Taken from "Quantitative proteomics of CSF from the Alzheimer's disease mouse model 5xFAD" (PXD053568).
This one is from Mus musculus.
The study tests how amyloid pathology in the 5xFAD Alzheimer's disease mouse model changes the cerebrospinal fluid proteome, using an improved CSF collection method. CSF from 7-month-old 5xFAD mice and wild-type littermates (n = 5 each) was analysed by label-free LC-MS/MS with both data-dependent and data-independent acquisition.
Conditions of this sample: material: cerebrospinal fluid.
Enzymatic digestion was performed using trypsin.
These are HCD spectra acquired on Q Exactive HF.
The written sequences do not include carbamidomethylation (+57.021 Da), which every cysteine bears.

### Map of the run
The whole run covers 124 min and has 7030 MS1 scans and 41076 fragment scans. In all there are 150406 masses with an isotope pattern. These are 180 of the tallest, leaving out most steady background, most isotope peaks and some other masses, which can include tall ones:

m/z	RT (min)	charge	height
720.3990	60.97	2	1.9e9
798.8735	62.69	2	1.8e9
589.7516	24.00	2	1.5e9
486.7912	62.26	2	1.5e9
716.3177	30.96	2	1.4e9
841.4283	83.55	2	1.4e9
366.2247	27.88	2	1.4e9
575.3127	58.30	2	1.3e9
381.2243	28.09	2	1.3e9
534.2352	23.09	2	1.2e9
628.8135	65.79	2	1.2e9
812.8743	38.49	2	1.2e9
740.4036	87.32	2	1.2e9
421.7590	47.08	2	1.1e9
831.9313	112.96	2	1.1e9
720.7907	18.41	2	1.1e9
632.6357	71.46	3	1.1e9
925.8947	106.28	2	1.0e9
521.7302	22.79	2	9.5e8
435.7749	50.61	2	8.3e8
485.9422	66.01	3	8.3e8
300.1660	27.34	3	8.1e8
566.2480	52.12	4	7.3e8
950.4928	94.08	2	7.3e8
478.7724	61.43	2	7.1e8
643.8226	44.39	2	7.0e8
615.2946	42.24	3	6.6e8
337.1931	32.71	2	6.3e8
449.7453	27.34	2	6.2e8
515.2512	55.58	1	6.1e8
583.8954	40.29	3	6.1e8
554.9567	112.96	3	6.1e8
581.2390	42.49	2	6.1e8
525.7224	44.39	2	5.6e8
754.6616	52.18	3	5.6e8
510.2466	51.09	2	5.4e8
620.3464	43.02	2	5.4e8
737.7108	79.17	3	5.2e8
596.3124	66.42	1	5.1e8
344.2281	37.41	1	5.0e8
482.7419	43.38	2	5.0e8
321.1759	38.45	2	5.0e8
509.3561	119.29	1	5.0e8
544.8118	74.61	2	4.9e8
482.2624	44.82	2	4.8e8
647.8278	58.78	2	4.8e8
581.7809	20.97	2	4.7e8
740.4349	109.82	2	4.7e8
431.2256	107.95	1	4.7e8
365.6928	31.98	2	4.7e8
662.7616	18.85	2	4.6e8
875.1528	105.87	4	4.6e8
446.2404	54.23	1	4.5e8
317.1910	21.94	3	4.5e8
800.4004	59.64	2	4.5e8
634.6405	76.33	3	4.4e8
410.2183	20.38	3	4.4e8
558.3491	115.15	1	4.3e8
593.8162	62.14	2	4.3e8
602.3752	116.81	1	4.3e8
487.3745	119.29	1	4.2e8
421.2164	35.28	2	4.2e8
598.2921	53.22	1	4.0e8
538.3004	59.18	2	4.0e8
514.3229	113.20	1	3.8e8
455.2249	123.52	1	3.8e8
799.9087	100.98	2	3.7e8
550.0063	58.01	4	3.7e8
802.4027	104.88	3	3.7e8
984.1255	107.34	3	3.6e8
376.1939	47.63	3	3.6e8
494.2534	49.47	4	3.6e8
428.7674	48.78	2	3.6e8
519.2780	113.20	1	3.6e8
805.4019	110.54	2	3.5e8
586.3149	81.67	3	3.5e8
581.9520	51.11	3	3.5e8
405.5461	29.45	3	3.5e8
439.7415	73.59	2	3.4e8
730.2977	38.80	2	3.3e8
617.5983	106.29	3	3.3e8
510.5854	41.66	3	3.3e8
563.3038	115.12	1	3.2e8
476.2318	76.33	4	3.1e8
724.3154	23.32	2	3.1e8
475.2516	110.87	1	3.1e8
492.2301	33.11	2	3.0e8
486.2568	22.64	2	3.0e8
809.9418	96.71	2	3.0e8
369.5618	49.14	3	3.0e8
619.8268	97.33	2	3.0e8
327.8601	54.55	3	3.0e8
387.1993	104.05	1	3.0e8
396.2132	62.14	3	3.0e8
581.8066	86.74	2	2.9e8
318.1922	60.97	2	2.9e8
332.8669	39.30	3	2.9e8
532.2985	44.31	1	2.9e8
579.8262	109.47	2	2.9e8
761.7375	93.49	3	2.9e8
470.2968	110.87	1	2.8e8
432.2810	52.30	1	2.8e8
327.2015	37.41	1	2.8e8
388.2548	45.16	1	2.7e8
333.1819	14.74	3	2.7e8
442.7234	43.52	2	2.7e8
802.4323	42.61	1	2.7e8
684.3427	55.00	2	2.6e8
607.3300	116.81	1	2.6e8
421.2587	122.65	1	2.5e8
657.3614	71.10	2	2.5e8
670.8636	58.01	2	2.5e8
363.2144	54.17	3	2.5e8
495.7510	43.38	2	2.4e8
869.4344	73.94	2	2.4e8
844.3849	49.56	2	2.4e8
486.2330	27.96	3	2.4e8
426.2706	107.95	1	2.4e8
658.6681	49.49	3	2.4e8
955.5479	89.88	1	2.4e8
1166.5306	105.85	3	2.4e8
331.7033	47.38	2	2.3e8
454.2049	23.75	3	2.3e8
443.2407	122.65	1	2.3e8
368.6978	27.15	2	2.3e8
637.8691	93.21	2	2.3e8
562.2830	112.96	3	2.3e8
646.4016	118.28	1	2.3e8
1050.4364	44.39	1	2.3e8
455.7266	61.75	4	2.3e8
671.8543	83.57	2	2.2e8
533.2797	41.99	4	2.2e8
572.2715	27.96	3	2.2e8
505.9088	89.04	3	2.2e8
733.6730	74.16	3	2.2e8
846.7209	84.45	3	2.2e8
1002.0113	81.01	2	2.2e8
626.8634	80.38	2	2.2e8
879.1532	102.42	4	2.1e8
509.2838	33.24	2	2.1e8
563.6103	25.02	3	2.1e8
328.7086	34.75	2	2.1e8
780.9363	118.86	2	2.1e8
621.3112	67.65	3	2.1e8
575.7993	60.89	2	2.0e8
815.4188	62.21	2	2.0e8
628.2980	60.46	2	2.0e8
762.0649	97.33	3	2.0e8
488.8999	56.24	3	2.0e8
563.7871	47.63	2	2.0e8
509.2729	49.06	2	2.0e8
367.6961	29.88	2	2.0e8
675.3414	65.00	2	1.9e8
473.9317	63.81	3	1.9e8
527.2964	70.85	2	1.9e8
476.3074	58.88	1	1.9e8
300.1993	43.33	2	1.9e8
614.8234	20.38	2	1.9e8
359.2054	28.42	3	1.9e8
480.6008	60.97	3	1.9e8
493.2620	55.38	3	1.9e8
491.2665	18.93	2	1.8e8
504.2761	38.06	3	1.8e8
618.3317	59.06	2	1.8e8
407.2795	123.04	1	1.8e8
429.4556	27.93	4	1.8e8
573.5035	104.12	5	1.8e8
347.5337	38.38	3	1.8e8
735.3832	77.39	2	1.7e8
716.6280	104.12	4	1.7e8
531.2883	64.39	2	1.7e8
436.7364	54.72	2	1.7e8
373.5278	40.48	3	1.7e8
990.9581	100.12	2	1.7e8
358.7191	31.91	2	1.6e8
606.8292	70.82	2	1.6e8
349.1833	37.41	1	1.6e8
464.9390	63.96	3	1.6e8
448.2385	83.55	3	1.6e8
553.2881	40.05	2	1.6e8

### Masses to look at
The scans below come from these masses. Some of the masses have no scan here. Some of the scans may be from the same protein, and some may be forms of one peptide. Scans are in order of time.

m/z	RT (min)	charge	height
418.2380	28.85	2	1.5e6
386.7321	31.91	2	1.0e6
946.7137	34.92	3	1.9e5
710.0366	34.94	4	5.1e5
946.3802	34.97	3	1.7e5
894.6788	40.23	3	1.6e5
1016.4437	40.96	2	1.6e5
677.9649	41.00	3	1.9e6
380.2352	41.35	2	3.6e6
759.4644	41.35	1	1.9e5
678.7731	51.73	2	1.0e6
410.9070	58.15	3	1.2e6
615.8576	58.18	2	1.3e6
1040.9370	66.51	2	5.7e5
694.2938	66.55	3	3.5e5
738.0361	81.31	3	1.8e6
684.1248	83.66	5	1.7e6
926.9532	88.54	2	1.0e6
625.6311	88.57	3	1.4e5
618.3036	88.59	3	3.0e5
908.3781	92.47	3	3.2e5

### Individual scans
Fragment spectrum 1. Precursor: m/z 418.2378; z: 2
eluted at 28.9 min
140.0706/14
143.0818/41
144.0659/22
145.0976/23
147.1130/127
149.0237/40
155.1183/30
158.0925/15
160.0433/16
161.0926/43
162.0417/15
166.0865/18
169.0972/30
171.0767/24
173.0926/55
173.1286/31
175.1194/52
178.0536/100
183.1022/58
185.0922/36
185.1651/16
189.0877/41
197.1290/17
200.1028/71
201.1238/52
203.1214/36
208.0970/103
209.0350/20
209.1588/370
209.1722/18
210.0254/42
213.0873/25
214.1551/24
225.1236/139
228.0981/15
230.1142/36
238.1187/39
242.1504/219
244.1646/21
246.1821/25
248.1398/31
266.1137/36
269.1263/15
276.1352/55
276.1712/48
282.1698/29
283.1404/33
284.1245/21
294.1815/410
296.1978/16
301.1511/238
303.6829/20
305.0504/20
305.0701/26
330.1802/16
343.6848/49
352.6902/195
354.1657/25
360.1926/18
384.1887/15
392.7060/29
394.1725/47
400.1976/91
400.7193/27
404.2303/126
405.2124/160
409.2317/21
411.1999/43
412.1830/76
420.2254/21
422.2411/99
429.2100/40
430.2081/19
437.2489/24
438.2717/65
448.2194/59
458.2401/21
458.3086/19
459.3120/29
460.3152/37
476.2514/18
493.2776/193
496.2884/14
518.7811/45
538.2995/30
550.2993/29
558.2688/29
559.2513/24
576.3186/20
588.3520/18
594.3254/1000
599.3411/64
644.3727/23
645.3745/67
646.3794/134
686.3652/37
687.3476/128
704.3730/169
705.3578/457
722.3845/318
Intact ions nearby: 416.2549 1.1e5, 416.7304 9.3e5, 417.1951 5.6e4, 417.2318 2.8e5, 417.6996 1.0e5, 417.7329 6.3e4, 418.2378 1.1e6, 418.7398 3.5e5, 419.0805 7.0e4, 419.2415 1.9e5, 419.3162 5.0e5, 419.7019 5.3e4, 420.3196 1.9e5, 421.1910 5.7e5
Top hit: IQTAQFK, probability 0.99
Peak annotations: internal-TA-28 145.0976; y1 147.1130; internal-TA 173.0926; internal-AQ 200.1028; a2 214.1551; b2-17 225.1236; internal-QT 230.1142; b2 242.1504; internal-QF-28 248.1398; internal-QF 276.1352; y2-18 276.1712; internal-QTA-18 283.1404; y2 294.1815; internal-QTA 301.1511; y6-18(2+) 352.6902; y3-18 404.2303; y3-17 405.2124; p-18(2+) 409.2317; y3 422.2411; internal-QTAQ 429.2100; internal-TAQF 448.2194; y4-17 476.2514; y4 493.2776; y5-18 576.3186; y5 594.3254; y6-18 704.3730; y6-17 705.3578; y6 722.3845

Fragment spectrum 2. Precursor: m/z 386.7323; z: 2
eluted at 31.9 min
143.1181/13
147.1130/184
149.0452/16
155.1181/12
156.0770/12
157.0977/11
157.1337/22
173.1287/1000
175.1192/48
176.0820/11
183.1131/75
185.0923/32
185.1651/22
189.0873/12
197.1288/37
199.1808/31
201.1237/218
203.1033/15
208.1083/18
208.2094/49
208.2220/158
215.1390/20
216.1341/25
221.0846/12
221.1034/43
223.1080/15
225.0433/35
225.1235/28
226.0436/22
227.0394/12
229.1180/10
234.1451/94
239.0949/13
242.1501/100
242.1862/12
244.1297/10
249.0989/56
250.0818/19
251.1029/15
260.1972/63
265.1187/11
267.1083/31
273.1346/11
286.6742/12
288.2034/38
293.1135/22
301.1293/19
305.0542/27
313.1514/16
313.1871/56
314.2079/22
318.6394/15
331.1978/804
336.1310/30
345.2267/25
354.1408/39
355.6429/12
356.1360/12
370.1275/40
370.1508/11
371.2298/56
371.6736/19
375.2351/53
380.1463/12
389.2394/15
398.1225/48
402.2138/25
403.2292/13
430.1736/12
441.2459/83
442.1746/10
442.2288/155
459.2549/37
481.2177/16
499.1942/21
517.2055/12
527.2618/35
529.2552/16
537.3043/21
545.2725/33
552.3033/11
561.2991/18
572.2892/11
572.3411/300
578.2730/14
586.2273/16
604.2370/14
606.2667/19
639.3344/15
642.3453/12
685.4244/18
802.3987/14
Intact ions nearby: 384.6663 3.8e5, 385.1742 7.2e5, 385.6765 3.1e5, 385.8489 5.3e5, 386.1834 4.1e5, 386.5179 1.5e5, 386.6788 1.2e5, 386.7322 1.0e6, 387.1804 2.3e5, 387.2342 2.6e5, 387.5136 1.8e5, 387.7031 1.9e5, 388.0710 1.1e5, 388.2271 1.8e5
Top hit: SLLQPSK, probability 0.99
Peak annotations: y1 147.1130; internal-PS-28 157.0977; a2 173.1287; b2-18 183.1131; internal-PS 185.0923; b2 201.1237; y2-18 216.1341; y2 234.1451; internal-LQ 242.1501; y5(2+) 286.6742; internal-QPS 313.1514; y3-18 313.1871; b3 314.2079; y3 331.1978; y4-18 441.2459; y4-17 442.2288; y4 459.2549; y5 572.3411; y6 685.4244
Further peaks fit a co-eluting peptide: SEHYSYELK [z=3] - y2 260.1972; b3 354.1408; y3 389.2394; b4 517.2055; y4 552.3033; b5 604.2370; y5 639.3344; y6 802.3987

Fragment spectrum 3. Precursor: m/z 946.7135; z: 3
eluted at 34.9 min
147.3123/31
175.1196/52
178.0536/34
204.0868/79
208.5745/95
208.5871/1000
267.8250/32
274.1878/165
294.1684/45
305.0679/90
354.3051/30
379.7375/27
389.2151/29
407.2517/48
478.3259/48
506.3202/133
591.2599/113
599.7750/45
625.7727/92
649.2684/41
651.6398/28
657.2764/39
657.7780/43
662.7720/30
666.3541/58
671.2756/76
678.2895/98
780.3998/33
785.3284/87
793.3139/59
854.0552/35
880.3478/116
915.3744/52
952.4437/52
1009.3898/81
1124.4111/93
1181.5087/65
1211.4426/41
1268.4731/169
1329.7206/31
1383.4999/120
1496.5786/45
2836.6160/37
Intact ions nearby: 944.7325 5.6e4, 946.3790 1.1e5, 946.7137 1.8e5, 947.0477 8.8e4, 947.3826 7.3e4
Top hit: RHLVCNGDNDCLDGSDESDCEDVR isolated at M+1, probability 0.99
Peak annotations: y1 175.1196; y2 274.1878; b2 294.1684; y3 389.2151; b3 407.2517; a4 478.3259; b4 506.3202; b10(2+) 591.2599; b5 666.3541; b11(2+) 671.2756; y5 678.2895; b6 780.3998; b13(2+) 785.3284; y6 793.3139; y7 880.3478; b8 952.4437; y8 1009.3898; y9 1124.4111; b10 1181.5087; y10 1211.4426; y11 1268.4731; y12 1383.4999; y13 1496.5786

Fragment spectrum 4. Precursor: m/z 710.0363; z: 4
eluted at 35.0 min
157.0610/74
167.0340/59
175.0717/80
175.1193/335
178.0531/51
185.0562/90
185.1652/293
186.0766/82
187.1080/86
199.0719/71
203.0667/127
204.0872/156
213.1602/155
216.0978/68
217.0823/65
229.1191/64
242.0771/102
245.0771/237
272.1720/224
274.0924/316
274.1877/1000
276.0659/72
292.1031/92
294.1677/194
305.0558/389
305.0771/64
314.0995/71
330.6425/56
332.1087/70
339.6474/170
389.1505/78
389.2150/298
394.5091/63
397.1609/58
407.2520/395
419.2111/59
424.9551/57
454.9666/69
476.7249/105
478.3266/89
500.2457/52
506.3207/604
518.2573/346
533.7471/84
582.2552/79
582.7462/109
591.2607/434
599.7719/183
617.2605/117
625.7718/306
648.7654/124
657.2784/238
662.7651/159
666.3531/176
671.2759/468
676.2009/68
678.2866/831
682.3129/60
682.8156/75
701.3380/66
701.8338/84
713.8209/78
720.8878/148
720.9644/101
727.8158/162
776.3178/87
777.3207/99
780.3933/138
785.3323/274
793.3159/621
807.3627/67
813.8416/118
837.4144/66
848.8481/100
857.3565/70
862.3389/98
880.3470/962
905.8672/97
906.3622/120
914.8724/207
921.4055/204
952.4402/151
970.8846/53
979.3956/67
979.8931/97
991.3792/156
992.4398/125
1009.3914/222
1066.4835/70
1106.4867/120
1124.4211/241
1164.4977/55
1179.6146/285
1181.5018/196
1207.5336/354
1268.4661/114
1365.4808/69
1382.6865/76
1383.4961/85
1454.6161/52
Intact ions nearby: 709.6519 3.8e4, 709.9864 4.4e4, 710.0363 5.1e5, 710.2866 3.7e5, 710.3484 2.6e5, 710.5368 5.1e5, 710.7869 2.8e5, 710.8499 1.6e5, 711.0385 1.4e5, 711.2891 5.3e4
Top hit: RHLVCNGDNDCLDGSDESDCEDVR, probability 0.99
Peak annotations: internal-SD-28 175.0717; y1 175.1193; internal-SD-18 185.0562; internal-ES-18 199.0719; internal-SD 203.0667; internal-ES 217.0823; internal-LD 229.1191; internal-DE 245.0771; y2 274.1877; internal-DC 276.0659; b2 294.1677; internal-SDE-18 314.0995; y5-18(2+) 330.6425; internal-SDE 332.1087; y5(2+) 339.6474; internal-DCL 389.1505; y3 389.2150; b10(3+) 394.5091; y6(2+) 397.1609; b3 407.2520; b7(2+) 419.2111; b8(2+) 476.7249; a4 478.3266; y4-18 500.2457; b4 506.3207; y4 518.2573; b9(2+) 533.7471; b10-18(2+) 582.2552; b10-17(2+) 582.7462; b10(2+) 591.2607; b11-17(2+) 662.7651; b5 666.3531; b11(2+) 671.2759; y5 678.2866; b12(2+) 727.8158; b6 780.3933; b13(2+) 785.3323; y6 793.3159; b14(2+) 813.8416; b7 837.4144; b15-17(2+) 848.8481; b15(2+) 857.3565; y7-18 862.3389; y7 880.3470; b16-18(2+) 905.8672; b16-17(2+) 906.3622; b16(2+) 914.8724; b8 952.4402; b17-17(2+) 970.8846; b17(2+) 979.3956; b17(2+) isotope 979.8931; y8-18 991.3792; y8 1009.3914; b9 1066.4835; y9 1124.4211; b10 1181.5018; y11 1268.4661; y12-18 1365.4808; y12 1383.4961; b12 1454.6161
Further peaks fit a co-eluting peptide: VITNANENYEPR [z=2] - b2 213.1602; y2 272.1720; y6 807.3627; y7 921.4055; y8 992.4398; y9 1106.4867; y10 1207.5336

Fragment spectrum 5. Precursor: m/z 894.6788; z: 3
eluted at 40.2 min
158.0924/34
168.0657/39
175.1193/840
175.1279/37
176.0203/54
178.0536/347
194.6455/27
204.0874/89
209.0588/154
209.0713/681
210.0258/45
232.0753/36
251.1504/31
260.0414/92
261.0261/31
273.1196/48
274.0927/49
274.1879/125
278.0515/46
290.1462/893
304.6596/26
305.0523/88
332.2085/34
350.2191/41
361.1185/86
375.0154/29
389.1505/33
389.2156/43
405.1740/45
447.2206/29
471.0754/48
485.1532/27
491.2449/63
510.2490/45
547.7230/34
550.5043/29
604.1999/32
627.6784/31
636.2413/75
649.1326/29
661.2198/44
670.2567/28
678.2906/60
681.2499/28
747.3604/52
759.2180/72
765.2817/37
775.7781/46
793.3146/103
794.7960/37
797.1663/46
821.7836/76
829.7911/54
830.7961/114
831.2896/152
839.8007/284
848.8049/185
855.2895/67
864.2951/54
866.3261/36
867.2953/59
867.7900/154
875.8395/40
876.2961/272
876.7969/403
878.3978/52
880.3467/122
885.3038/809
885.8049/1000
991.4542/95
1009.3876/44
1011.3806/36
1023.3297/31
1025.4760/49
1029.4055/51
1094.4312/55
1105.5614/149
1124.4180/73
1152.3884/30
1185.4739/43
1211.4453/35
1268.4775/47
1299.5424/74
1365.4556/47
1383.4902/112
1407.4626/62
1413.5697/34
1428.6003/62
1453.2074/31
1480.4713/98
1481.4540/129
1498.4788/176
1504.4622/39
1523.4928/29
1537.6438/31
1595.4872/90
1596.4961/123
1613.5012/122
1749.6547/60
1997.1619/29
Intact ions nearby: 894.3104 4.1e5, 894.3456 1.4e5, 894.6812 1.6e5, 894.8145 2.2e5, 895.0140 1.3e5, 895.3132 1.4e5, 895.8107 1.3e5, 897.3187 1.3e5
Top hit: HLVCNGDNDCLDGSDESDCEDVR isolated at M+1, probability 0.95
Peak annotations: y1-17 158.0924; y1 175.1193; b2 251.1504; y2 274.1879; b3-18 332.2085; b3 350.2191; y3 389.2156; b4 510.2490; y5 678.2906; y6 793.3146; y7 880.3467; y8 1009.3876; y9 1124.4180; y10 1211.4453; y11 1268.4775; y12 1383.4902; b12 1413.5697

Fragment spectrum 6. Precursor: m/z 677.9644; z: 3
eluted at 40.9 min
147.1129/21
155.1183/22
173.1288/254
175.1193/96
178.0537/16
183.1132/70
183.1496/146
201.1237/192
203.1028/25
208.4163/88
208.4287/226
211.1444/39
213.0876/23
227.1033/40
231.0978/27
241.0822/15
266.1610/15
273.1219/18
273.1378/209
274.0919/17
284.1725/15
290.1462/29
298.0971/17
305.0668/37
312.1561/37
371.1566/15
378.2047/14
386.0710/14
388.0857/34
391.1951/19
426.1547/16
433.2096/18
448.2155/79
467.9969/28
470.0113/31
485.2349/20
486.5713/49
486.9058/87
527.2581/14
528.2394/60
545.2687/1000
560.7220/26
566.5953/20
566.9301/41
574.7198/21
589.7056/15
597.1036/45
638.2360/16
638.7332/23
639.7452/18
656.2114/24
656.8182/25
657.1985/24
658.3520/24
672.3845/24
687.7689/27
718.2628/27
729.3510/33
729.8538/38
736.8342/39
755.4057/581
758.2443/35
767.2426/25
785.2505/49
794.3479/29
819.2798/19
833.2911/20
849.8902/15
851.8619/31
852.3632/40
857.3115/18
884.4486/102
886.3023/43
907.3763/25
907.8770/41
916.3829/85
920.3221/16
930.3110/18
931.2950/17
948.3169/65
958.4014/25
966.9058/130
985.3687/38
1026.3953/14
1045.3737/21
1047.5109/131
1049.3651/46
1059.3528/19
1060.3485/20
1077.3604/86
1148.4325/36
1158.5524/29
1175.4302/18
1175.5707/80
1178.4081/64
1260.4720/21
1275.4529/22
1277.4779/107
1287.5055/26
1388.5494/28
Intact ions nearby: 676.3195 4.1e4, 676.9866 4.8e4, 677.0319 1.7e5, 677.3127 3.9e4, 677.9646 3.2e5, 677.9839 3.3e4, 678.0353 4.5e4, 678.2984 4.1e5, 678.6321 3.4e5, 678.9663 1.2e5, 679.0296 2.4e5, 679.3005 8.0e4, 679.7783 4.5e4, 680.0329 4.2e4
Top hit: VTEDDCHQYEPIPGSER, probability 0.99
Peak annotations: a2 173.1288; y1 175.1193; b2-18 183.1132; internal-PI-28 183.1496; b2 201.1237; internal-TE-28 203.1028; internal-PI 211.1444; internal-TE-18 213.0876; internal-EP 227.1033; internal-TE 231.0978; y5(2+) 273.1378; internal-CH 298.0971; b3-18 312.1561; internal-PGSE 371.1566; y7(2+) 378.2047; y3 391.1951; internal-CHQ 426.1547; y4 448.2155; y5-18 527.2581; y5-17 528.2394; y5 545.2687; b9(2+) 574.7198; y11(2+) 656.8182; y6 658.3520; b11(2+) 687.7689; y12(2+) 736.8342; y7 755.4057; y13(2+) 794.3479; y14(2+) 851.8619; y14(2+) isotope 852.3632; b7 857.3115; y8 884.4486; y15-18(2+) 907.3763; y15-17(2+) 907.8770; y15(2+) 916.3829; y16-17(2+) 958.4014; y16(2+) 966.9058; b8 985.3687; y9 1047.5109; b9 1148.4325; y10-17 1158.5524; y10 1175.5707; b10 1277.4779

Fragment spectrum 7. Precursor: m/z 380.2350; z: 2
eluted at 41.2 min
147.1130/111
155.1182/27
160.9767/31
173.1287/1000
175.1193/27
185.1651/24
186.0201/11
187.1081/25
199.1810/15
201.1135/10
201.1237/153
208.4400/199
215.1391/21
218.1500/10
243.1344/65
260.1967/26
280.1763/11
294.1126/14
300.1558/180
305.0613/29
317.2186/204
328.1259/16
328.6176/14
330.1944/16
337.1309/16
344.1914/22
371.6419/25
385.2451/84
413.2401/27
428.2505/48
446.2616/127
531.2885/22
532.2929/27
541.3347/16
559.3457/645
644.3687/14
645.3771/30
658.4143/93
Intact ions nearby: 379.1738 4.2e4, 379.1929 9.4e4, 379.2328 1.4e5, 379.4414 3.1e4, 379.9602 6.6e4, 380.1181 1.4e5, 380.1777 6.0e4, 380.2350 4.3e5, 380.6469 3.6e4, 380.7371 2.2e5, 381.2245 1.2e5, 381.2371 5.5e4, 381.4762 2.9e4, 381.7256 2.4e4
Top hit: TVIEGLK, probability 0.99
Peak annotations: y1 147.1130; a2 173.1287; b2 201.1237; internal-IE-28 215.1391; internal-IE 243.1344; y2 260.1967; y5(2+) 280.1763; internal-IEG 300.1558; y3 317.2186; internal-IEGL 413.2401; y4-18 428.2505; y4 446.2616; y5-18 541.3347; y5 559.3457; y6 658.4143

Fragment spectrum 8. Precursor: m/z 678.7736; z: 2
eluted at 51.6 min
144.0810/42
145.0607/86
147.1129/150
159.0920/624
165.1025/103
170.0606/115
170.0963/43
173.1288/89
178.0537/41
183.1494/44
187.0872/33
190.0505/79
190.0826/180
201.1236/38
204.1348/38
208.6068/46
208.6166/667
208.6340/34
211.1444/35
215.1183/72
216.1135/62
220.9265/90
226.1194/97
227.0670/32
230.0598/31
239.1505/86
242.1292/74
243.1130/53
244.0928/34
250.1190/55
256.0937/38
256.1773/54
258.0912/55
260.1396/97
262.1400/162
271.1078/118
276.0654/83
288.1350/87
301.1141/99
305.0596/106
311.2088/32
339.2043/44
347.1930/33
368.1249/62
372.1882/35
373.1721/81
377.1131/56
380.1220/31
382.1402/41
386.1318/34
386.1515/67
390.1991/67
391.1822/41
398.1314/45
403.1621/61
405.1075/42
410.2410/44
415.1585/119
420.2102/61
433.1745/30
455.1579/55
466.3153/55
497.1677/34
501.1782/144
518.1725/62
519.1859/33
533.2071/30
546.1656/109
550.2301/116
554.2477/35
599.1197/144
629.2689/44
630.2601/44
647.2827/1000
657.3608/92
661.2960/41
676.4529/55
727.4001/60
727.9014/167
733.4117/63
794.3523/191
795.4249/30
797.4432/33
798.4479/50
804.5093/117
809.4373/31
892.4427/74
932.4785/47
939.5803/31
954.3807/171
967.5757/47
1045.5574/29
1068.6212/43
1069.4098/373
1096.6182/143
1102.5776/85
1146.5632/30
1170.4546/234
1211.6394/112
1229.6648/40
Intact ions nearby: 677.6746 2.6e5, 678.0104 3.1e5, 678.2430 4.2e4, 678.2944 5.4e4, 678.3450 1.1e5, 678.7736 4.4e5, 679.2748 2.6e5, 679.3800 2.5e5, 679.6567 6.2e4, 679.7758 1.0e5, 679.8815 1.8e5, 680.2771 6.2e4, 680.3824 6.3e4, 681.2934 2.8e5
Top hit: WTDCFPCQDK, probability 0.99
Peak annotations: y1 147.1129; imm. W 159.0920; a2 260.1396; y2 262.1400; b2 288.1350; y3-18 372.1882; y3-17 373.1721; internal-TDC 377.1131; internal-PCQ 386.1515; y3 390.1991; b3 403.1621; internal-PCQD 501.1782; y4-17 533.2071; y4 550.2301; y5-18 629.2689; y5-17 630.2601; y5 647.2827; y6 794.3523; y7 954.3807; y8 1069.4098; y9 1170.4546

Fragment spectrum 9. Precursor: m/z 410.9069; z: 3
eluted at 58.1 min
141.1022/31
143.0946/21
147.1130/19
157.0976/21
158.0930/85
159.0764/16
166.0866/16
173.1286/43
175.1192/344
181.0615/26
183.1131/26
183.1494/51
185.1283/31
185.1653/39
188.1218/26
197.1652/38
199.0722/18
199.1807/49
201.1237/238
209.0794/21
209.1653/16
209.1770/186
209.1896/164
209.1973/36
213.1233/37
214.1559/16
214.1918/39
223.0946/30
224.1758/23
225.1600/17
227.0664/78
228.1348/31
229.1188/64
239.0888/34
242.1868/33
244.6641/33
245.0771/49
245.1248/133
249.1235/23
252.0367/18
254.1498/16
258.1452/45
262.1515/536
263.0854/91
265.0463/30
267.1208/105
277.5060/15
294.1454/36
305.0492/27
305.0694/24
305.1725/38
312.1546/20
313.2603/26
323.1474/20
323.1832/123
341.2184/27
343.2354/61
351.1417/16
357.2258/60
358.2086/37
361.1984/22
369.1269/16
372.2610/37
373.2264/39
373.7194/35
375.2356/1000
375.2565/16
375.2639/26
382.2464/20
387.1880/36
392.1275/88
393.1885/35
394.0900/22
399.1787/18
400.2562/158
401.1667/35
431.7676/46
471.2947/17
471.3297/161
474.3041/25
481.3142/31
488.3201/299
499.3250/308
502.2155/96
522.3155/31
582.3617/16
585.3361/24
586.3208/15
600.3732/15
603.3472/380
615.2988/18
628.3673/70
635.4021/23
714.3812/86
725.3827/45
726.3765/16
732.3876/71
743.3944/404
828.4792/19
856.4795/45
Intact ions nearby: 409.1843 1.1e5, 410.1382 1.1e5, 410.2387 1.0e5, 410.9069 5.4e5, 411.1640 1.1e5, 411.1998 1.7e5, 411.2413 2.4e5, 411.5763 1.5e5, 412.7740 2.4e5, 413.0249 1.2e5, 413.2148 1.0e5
Top hit: KITGVEDIISR, probability 0.99
Peak annotations: internal-GV 157.0976; y1-17 158.0930; internal-TG 159.0764; internal-IS-28 173.1286; y1 175.1192; internal-IS-18 183.1131; y3(2+) 188.1218; internal-IS 201.1237; a2 214.1918; b2-18 224.1758; b2-17 225.1600; internal-ED-18 227.0664; internal-VE 229.1188; b2 242.1868; y4(2+) 244.6641; internal-ED 245.0771; y2-17 245.1248; internal-TGV 258.1452; y2 262.1515; b3 343.2354; y3-18 357.2258; y3-17 358.2086; a4 372.2610; y3 375.2356; b4-18 382.2464; internal-TGVE 387.1880; b4 400.2562; internal-GVED 401.1667; y4-17 471.2947; a5 471.3297; b5-18 481.3142; y4 488.3201; b5 499.3250; y5-18 585.3361; y5-17 586.3208; a6 600.3732; y5 603.3472; b6 628.3673; y6-18 714.3812; b7-18 725.3827; y6 732.3876; b7 743.3944; a8 828.4792; b8 856.4795

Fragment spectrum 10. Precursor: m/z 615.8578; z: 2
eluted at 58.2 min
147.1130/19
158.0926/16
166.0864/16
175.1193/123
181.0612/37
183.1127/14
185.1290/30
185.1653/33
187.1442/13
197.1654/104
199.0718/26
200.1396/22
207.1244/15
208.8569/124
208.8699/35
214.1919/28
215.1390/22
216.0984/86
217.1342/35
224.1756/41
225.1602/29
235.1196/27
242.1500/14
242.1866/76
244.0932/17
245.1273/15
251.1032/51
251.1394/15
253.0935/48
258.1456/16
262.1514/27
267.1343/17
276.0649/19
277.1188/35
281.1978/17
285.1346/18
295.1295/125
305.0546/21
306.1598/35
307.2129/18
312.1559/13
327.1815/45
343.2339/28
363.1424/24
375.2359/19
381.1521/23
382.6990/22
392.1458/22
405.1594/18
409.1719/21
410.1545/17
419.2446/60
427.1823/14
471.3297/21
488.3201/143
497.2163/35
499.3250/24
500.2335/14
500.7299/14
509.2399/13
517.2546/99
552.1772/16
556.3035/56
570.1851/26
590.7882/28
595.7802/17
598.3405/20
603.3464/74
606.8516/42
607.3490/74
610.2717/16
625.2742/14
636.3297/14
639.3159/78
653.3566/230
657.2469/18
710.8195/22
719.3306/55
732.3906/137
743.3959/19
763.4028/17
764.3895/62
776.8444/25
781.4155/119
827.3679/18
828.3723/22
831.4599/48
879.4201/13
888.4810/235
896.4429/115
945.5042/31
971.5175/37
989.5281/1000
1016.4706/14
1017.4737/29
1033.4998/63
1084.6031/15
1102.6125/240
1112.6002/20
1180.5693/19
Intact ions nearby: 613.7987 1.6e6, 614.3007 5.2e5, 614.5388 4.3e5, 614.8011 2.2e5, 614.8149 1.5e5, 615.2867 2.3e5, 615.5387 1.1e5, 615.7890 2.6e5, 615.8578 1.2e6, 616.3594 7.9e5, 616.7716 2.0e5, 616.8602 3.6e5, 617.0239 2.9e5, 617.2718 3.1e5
Same neutral mass as scan 9, at another charge and at about the same time. The peaks in common include that scan's b5, b7, y1, y2, y3, y4, y5 and y6.
Top hit: KITGVEDIISR, probability 0.99
Peak annotations: y1-17 158.0926; y1 175.1193; internal-IT-28 187.1442; a2 214.1919; internal-IT 215.1390; b2-18 224.1756; b2-17 225.1602; b2 242.1866; y2-17 245.1273; internal-TGV 258.1456; y2 262.1514; b3 343.2339; y3 375.2359; a5 471.3297; y4 488.3201; b5 499.3250; y5 603.3464; p-18(2+) 606.8516; p-17(2+) 607.3490; y6 732.3906; b7 743.3959; y7 831.4599; y8 888.4810; y9-18 971.5175; y9 989.5281; y10-18 1084.6031; y10 1102.6125

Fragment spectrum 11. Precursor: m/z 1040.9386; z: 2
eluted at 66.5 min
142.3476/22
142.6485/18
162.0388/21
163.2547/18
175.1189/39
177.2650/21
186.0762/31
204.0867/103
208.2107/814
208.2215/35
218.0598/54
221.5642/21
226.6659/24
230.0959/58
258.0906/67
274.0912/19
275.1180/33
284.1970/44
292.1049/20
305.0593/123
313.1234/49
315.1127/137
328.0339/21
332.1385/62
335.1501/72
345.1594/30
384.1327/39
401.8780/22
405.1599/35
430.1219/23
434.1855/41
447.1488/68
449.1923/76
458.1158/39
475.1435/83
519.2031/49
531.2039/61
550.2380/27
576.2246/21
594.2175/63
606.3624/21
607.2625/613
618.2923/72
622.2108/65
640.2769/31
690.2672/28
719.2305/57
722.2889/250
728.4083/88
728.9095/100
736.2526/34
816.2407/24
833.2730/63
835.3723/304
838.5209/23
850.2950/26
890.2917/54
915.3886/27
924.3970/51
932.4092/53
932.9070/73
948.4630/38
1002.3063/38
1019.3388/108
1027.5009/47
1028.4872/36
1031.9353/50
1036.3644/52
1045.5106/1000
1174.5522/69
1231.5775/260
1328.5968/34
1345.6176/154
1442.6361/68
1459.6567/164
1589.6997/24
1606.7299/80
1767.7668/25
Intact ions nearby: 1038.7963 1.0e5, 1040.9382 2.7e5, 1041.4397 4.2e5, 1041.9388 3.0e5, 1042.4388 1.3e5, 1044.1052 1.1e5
Top hit: CGPCFNNGEPILDGTNCR, probability 0.99
Peak annotations: y1 175.1189; b2 218.0598; internal-PC-28 230.0959; internal-PC 258.0906; b3 315.1127; y2 335.1501; internal-PCF 405.1599; a4 447.1488; y3 449.1923; b4 475.1435; internal-PCFN 519.2031; y4 550.2380; a5 594.2175; y5 607.2625; b5 622.2108; internal-PCFNNG 690.2672; b6-17 719.2305; y6 722.2889; b6 736.2526; b7-17 833.2730; y7 835.3723; b7 850.2950; b8-17 890.2917; y16(2+) 932.4092; y16(2+) isotope 932.9070; y8 948.4630; b9-17 1019.3388; y9-18 1027.5009; y9-17 1028.4872; p-18(2+) 1031.9353; b9 1036.3644; y9 1045.5106; y10 1174.5522; y11 1231.5775; y12-17 1328.5968; y12 1345.6176; y13-17 1442.6361; y13 1459.6567; y14-17 1589.6997; y14 1606.7299

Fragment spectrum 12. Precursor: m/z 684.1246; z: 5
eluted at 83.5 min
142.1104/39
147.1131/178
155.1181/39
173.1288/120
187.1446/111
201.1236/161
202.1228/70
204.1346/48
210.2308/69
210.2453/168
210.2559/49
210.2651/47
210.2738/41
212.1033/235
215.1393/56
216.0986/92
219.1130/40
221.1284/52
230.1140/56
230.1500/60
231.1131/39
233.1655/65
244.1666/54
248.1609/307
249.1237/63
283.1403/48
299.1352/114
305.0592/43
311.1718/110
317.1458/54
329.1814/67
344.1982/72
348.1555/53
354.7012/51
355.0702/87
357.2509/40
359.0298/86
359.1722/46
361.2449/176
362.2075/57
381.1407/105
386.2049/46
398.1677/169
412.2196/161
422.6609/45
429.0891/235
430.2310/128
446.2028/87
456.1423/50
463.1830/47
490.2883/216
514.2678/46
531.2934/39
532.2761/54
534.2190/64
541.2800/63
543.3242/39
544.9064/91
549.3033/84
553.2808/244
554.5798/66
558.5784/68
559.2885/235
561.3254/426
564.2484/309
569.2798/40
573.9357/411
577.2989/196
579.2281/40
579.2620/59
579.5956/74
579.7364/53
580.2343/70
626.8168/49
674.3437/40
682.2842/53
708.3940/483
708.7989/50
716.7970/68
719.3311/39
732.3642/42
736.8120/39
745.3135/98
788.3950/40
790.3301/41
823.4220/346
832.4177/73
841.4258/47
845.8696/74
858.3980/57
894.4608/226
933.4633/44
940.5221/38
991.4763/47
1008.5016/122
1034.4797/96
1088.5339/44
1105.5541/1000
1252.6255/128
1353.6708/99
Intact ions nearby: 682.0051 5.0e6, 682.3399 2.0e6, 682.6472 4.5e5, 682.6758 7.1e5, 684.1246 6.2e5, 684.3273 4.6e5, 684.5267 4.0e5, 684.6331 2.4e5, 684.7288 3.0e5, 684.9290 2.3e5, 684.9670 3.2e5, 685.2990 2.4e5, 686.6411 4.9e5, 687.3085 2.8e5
Top hit: unassigned

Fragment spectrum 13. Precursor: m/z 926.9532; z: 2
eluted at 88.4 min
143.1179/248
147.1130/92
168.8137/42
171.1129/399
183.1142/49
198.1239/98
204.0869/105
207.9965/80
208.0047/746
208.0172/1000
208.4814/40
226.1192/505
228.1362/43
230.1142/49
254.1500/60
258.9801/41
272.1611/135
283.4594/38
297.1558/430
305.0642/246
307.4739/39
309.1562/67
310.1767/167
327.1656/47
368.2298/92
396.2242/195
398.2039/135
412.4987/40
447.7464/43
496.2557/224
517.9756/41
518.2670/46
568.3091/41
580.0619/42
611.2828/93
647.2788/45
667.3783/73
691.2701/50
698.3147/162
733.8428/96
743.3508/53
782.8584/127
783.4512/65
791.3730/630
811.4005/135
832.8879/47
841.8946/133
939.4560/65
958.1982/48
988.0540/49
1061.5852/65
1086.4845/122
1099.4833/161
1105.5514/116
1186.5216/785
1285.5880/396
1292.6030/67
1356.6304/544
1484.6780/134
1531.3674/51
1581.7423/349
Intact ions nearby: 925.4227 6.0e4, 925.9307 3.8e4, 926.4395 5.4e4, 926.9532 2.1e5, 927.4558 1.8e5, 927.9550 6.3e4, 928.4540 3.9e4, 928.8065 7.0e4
Top hit: AVTPQAVSCQLSDWYK, probability 0.99
Peak annotations: a2 143.1179; y1 147.1130; b2 171.1129; internal-PQ-28 198.1239; internal-PQ 226.1192; b3-18 254.1500; b3 272.1611; internal-PQA 297.1558; internal-TPQ-18 309.1562; y2 310.1767; internal-TPQ 327.1656; internal-PQAV 396.2242; internal-TPQA 398.2039; y3 496.2557; b6 568.3091; y4 611.2828; b7 667.3783; y5 698.3147; y12-18(2+) 733.8428; y13-17(2+) 782.8584; y13(2+) 791.3730; y6 811.4005; y14-18(2+) 832.8879; y14(2+) 841.8946; y7 939.4560; y8 1099.4833; y9 1186.5216; y10 1285.5880; y11 1356.6304; y12 1484.6780; y13 1581.7423

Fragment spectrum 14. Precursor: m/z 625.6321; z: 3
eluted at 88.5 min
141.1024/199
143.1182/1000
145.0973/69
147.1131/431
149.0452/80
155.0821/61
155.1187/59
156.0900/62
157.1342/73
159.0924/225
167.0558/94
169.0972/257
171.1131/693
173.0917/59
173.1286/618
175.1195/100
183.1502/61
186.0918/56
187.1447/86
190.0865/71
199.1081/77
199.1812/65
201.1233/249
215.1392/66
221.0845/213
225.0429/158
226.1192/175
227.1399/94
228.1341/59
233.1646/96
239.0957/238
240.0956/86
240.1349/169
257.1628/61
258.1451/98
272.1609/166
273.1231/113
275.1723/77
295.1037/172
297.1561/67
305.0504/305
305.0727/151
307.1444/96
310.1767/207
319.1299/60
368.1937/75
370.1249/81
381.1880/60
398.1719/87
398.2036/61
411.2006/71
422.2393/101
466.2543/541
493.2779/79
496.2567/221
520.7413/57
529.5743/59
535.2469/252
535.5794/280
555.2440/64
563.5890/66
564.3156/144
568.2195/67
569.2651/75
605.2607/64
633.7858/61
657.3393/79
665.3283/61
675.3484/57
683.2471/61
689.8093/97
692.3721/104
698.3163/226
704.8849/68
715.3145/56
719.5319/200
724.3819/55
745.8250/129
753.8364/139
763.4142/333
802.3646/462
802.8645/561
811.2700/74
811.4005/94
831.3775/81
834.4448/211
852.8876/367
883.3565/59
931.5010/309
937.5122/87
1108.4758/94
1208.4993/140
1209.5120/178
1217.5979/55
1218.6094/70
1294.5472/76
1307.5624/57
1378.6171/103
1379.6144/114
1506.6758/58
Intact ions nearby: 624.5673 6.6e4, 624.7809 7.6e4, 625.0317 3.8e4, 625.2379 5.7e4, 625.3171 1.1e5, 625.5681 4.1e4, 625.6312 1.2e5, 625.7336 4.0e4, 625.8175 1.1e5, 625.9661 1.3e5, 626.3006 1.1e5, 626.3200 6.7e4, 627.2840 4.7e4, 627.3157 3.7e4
Top hit: no peptide assigned

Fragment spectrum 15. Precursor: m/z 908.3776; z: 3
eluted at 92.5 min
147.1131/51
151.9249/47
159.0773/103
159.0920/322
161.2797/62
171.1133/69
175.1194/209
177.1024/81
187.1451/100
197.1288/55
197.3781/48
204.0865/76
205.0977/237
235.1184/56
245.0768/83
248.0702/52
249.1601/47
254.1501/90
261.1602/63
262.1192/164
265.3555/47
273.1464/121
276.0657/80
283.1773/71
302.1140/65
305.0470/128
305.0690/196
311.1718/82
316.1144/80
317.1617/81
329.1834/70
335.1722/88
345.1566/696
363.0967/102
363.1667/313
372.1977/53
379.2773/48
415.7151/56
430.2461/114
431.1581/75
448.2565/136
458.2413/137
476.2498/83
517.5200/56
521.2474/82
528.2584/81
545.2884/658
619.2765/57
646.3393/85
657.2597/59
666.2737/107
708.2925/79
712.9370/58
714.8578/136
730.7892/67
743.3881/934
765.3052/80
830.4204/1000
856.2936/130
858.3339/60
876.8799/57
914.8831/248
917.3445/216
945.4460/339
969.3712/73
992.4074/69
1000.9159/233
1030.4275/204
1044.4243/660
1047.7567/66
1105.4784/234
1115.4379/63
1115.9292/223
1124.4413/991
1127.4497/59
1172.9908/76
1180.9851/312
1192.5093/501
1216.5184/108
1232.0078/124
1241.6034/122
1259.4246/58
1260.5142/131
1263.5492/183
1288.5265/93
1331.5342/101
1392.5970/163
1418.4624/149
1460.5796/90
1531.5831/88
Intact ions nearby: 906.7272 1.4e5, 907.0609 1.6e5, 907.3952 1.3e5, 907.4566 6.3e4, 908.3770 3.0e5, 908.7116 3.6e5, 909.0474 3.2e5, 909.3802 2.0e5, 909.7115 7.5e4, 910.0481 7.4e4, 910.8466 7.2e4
Top hit: FGGTICSGDIWDEASCDSPTPCLR and a sodium ion in place of a proton (+21.982 Da), position not fixed by the fragments, probability 0.90
Peak annotations: internal-GT 159.0773; imm. W 159.0920; y1 175.1194; a2 177.1024; b2 205.0977; internal-CS 248.0702; b3 262.1192; y4(2+) 273.1464; internal-CD 276.0657; internal-GGTI 329.1834; a4 335.1722; b4-18 345.1566; internal-SCD 363.0967; b4 363.1667; y6(2+) 372.1977; y7(2+) 415.7151; a5 448.2565; b5-18 458.2413; b5 476.2498; y4-17 528.2584; y4 545.2884; y5 646.3393; y6 743.3881; y13(2+) 765.3052; y7 830.4204; y15(2+) 914.8831; y8 945.4460; y17(2+) 1000.9159; y18(2+) 1044.4243; y9 1105.4784; y19-18(2+) 1115.4379; y19-17(2+) 1115.9292; y19(2+) 1124.4413; y20(2+) 1180.9851; y10 1192.5093; y11 1263.5492; y23(2+) 1288.5265; b12 1331.5342; y12 1392.5970; b13 1460.5796

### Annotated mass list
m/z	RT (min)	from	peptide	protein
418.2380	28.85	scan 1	IQTAQFK	C8a
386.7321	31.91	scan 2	SLLQPSK	C8a
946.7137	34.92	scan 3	RHLVCNGDNDCLDGSDESDCEDVR isolated at M+1	C8a
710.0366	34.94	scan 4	RHLVCNGDNDCLDGSDESDCEDVR	C8a
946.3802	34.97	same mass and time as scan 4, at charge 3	RHLVCNGDNDCLDGSDESDCEDVR	C8a
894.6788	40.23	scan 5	HLVCNGDNDCLDGSDESDCEDVR isolated at M+1	C8a
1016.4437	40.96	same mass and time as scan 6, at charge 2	VTEDDCHQYEPIPGSER	C8a
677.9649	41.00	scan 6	VTEDDCHQYEPIPGSER	C8a
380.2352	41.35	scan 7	TVIEGLK	C8a
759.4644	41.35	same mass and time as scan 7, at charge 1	TVIEGLK	C8a
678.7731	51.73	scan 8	WTDCFPCQDK	C8a
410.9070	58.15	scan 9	KITGVEDIISR	C8a
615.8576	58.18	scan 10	KITGVEDIISR	C8a
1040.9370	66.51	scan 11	CGPCFNNGEPILDGTNCR	C8a
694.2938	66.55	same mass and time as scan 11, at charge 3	CGPCFNNGEPILDGTNCR	C8a
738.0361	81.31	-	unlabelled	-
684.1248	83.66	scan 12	unlabelled	-
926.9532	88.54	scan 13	AVTPQAVSCQLSDWYK	C8a
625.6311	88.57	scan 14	unlabelled	-
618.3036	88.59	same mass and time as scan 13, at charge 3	AVTPQAVSCQLSDWYK	C8a
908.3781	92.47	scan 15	FGGTICSGDIWDEASCDSPTPCLR + a sodium ion in place of a proton (+21.982 Da) (site open)	C8a

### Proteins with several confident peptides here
- Scans 1, 2, 3, 4, 5, 6, 7, 8, 9, 10, 11, 13 and 15: 11 peptides of Complement component C8 alpha chain (C8a, Q8K182). These scans cover residues 31-56, 62-92, 111-151, 296-302, 412-422, 499-516 and 531-537 of its 587 residues.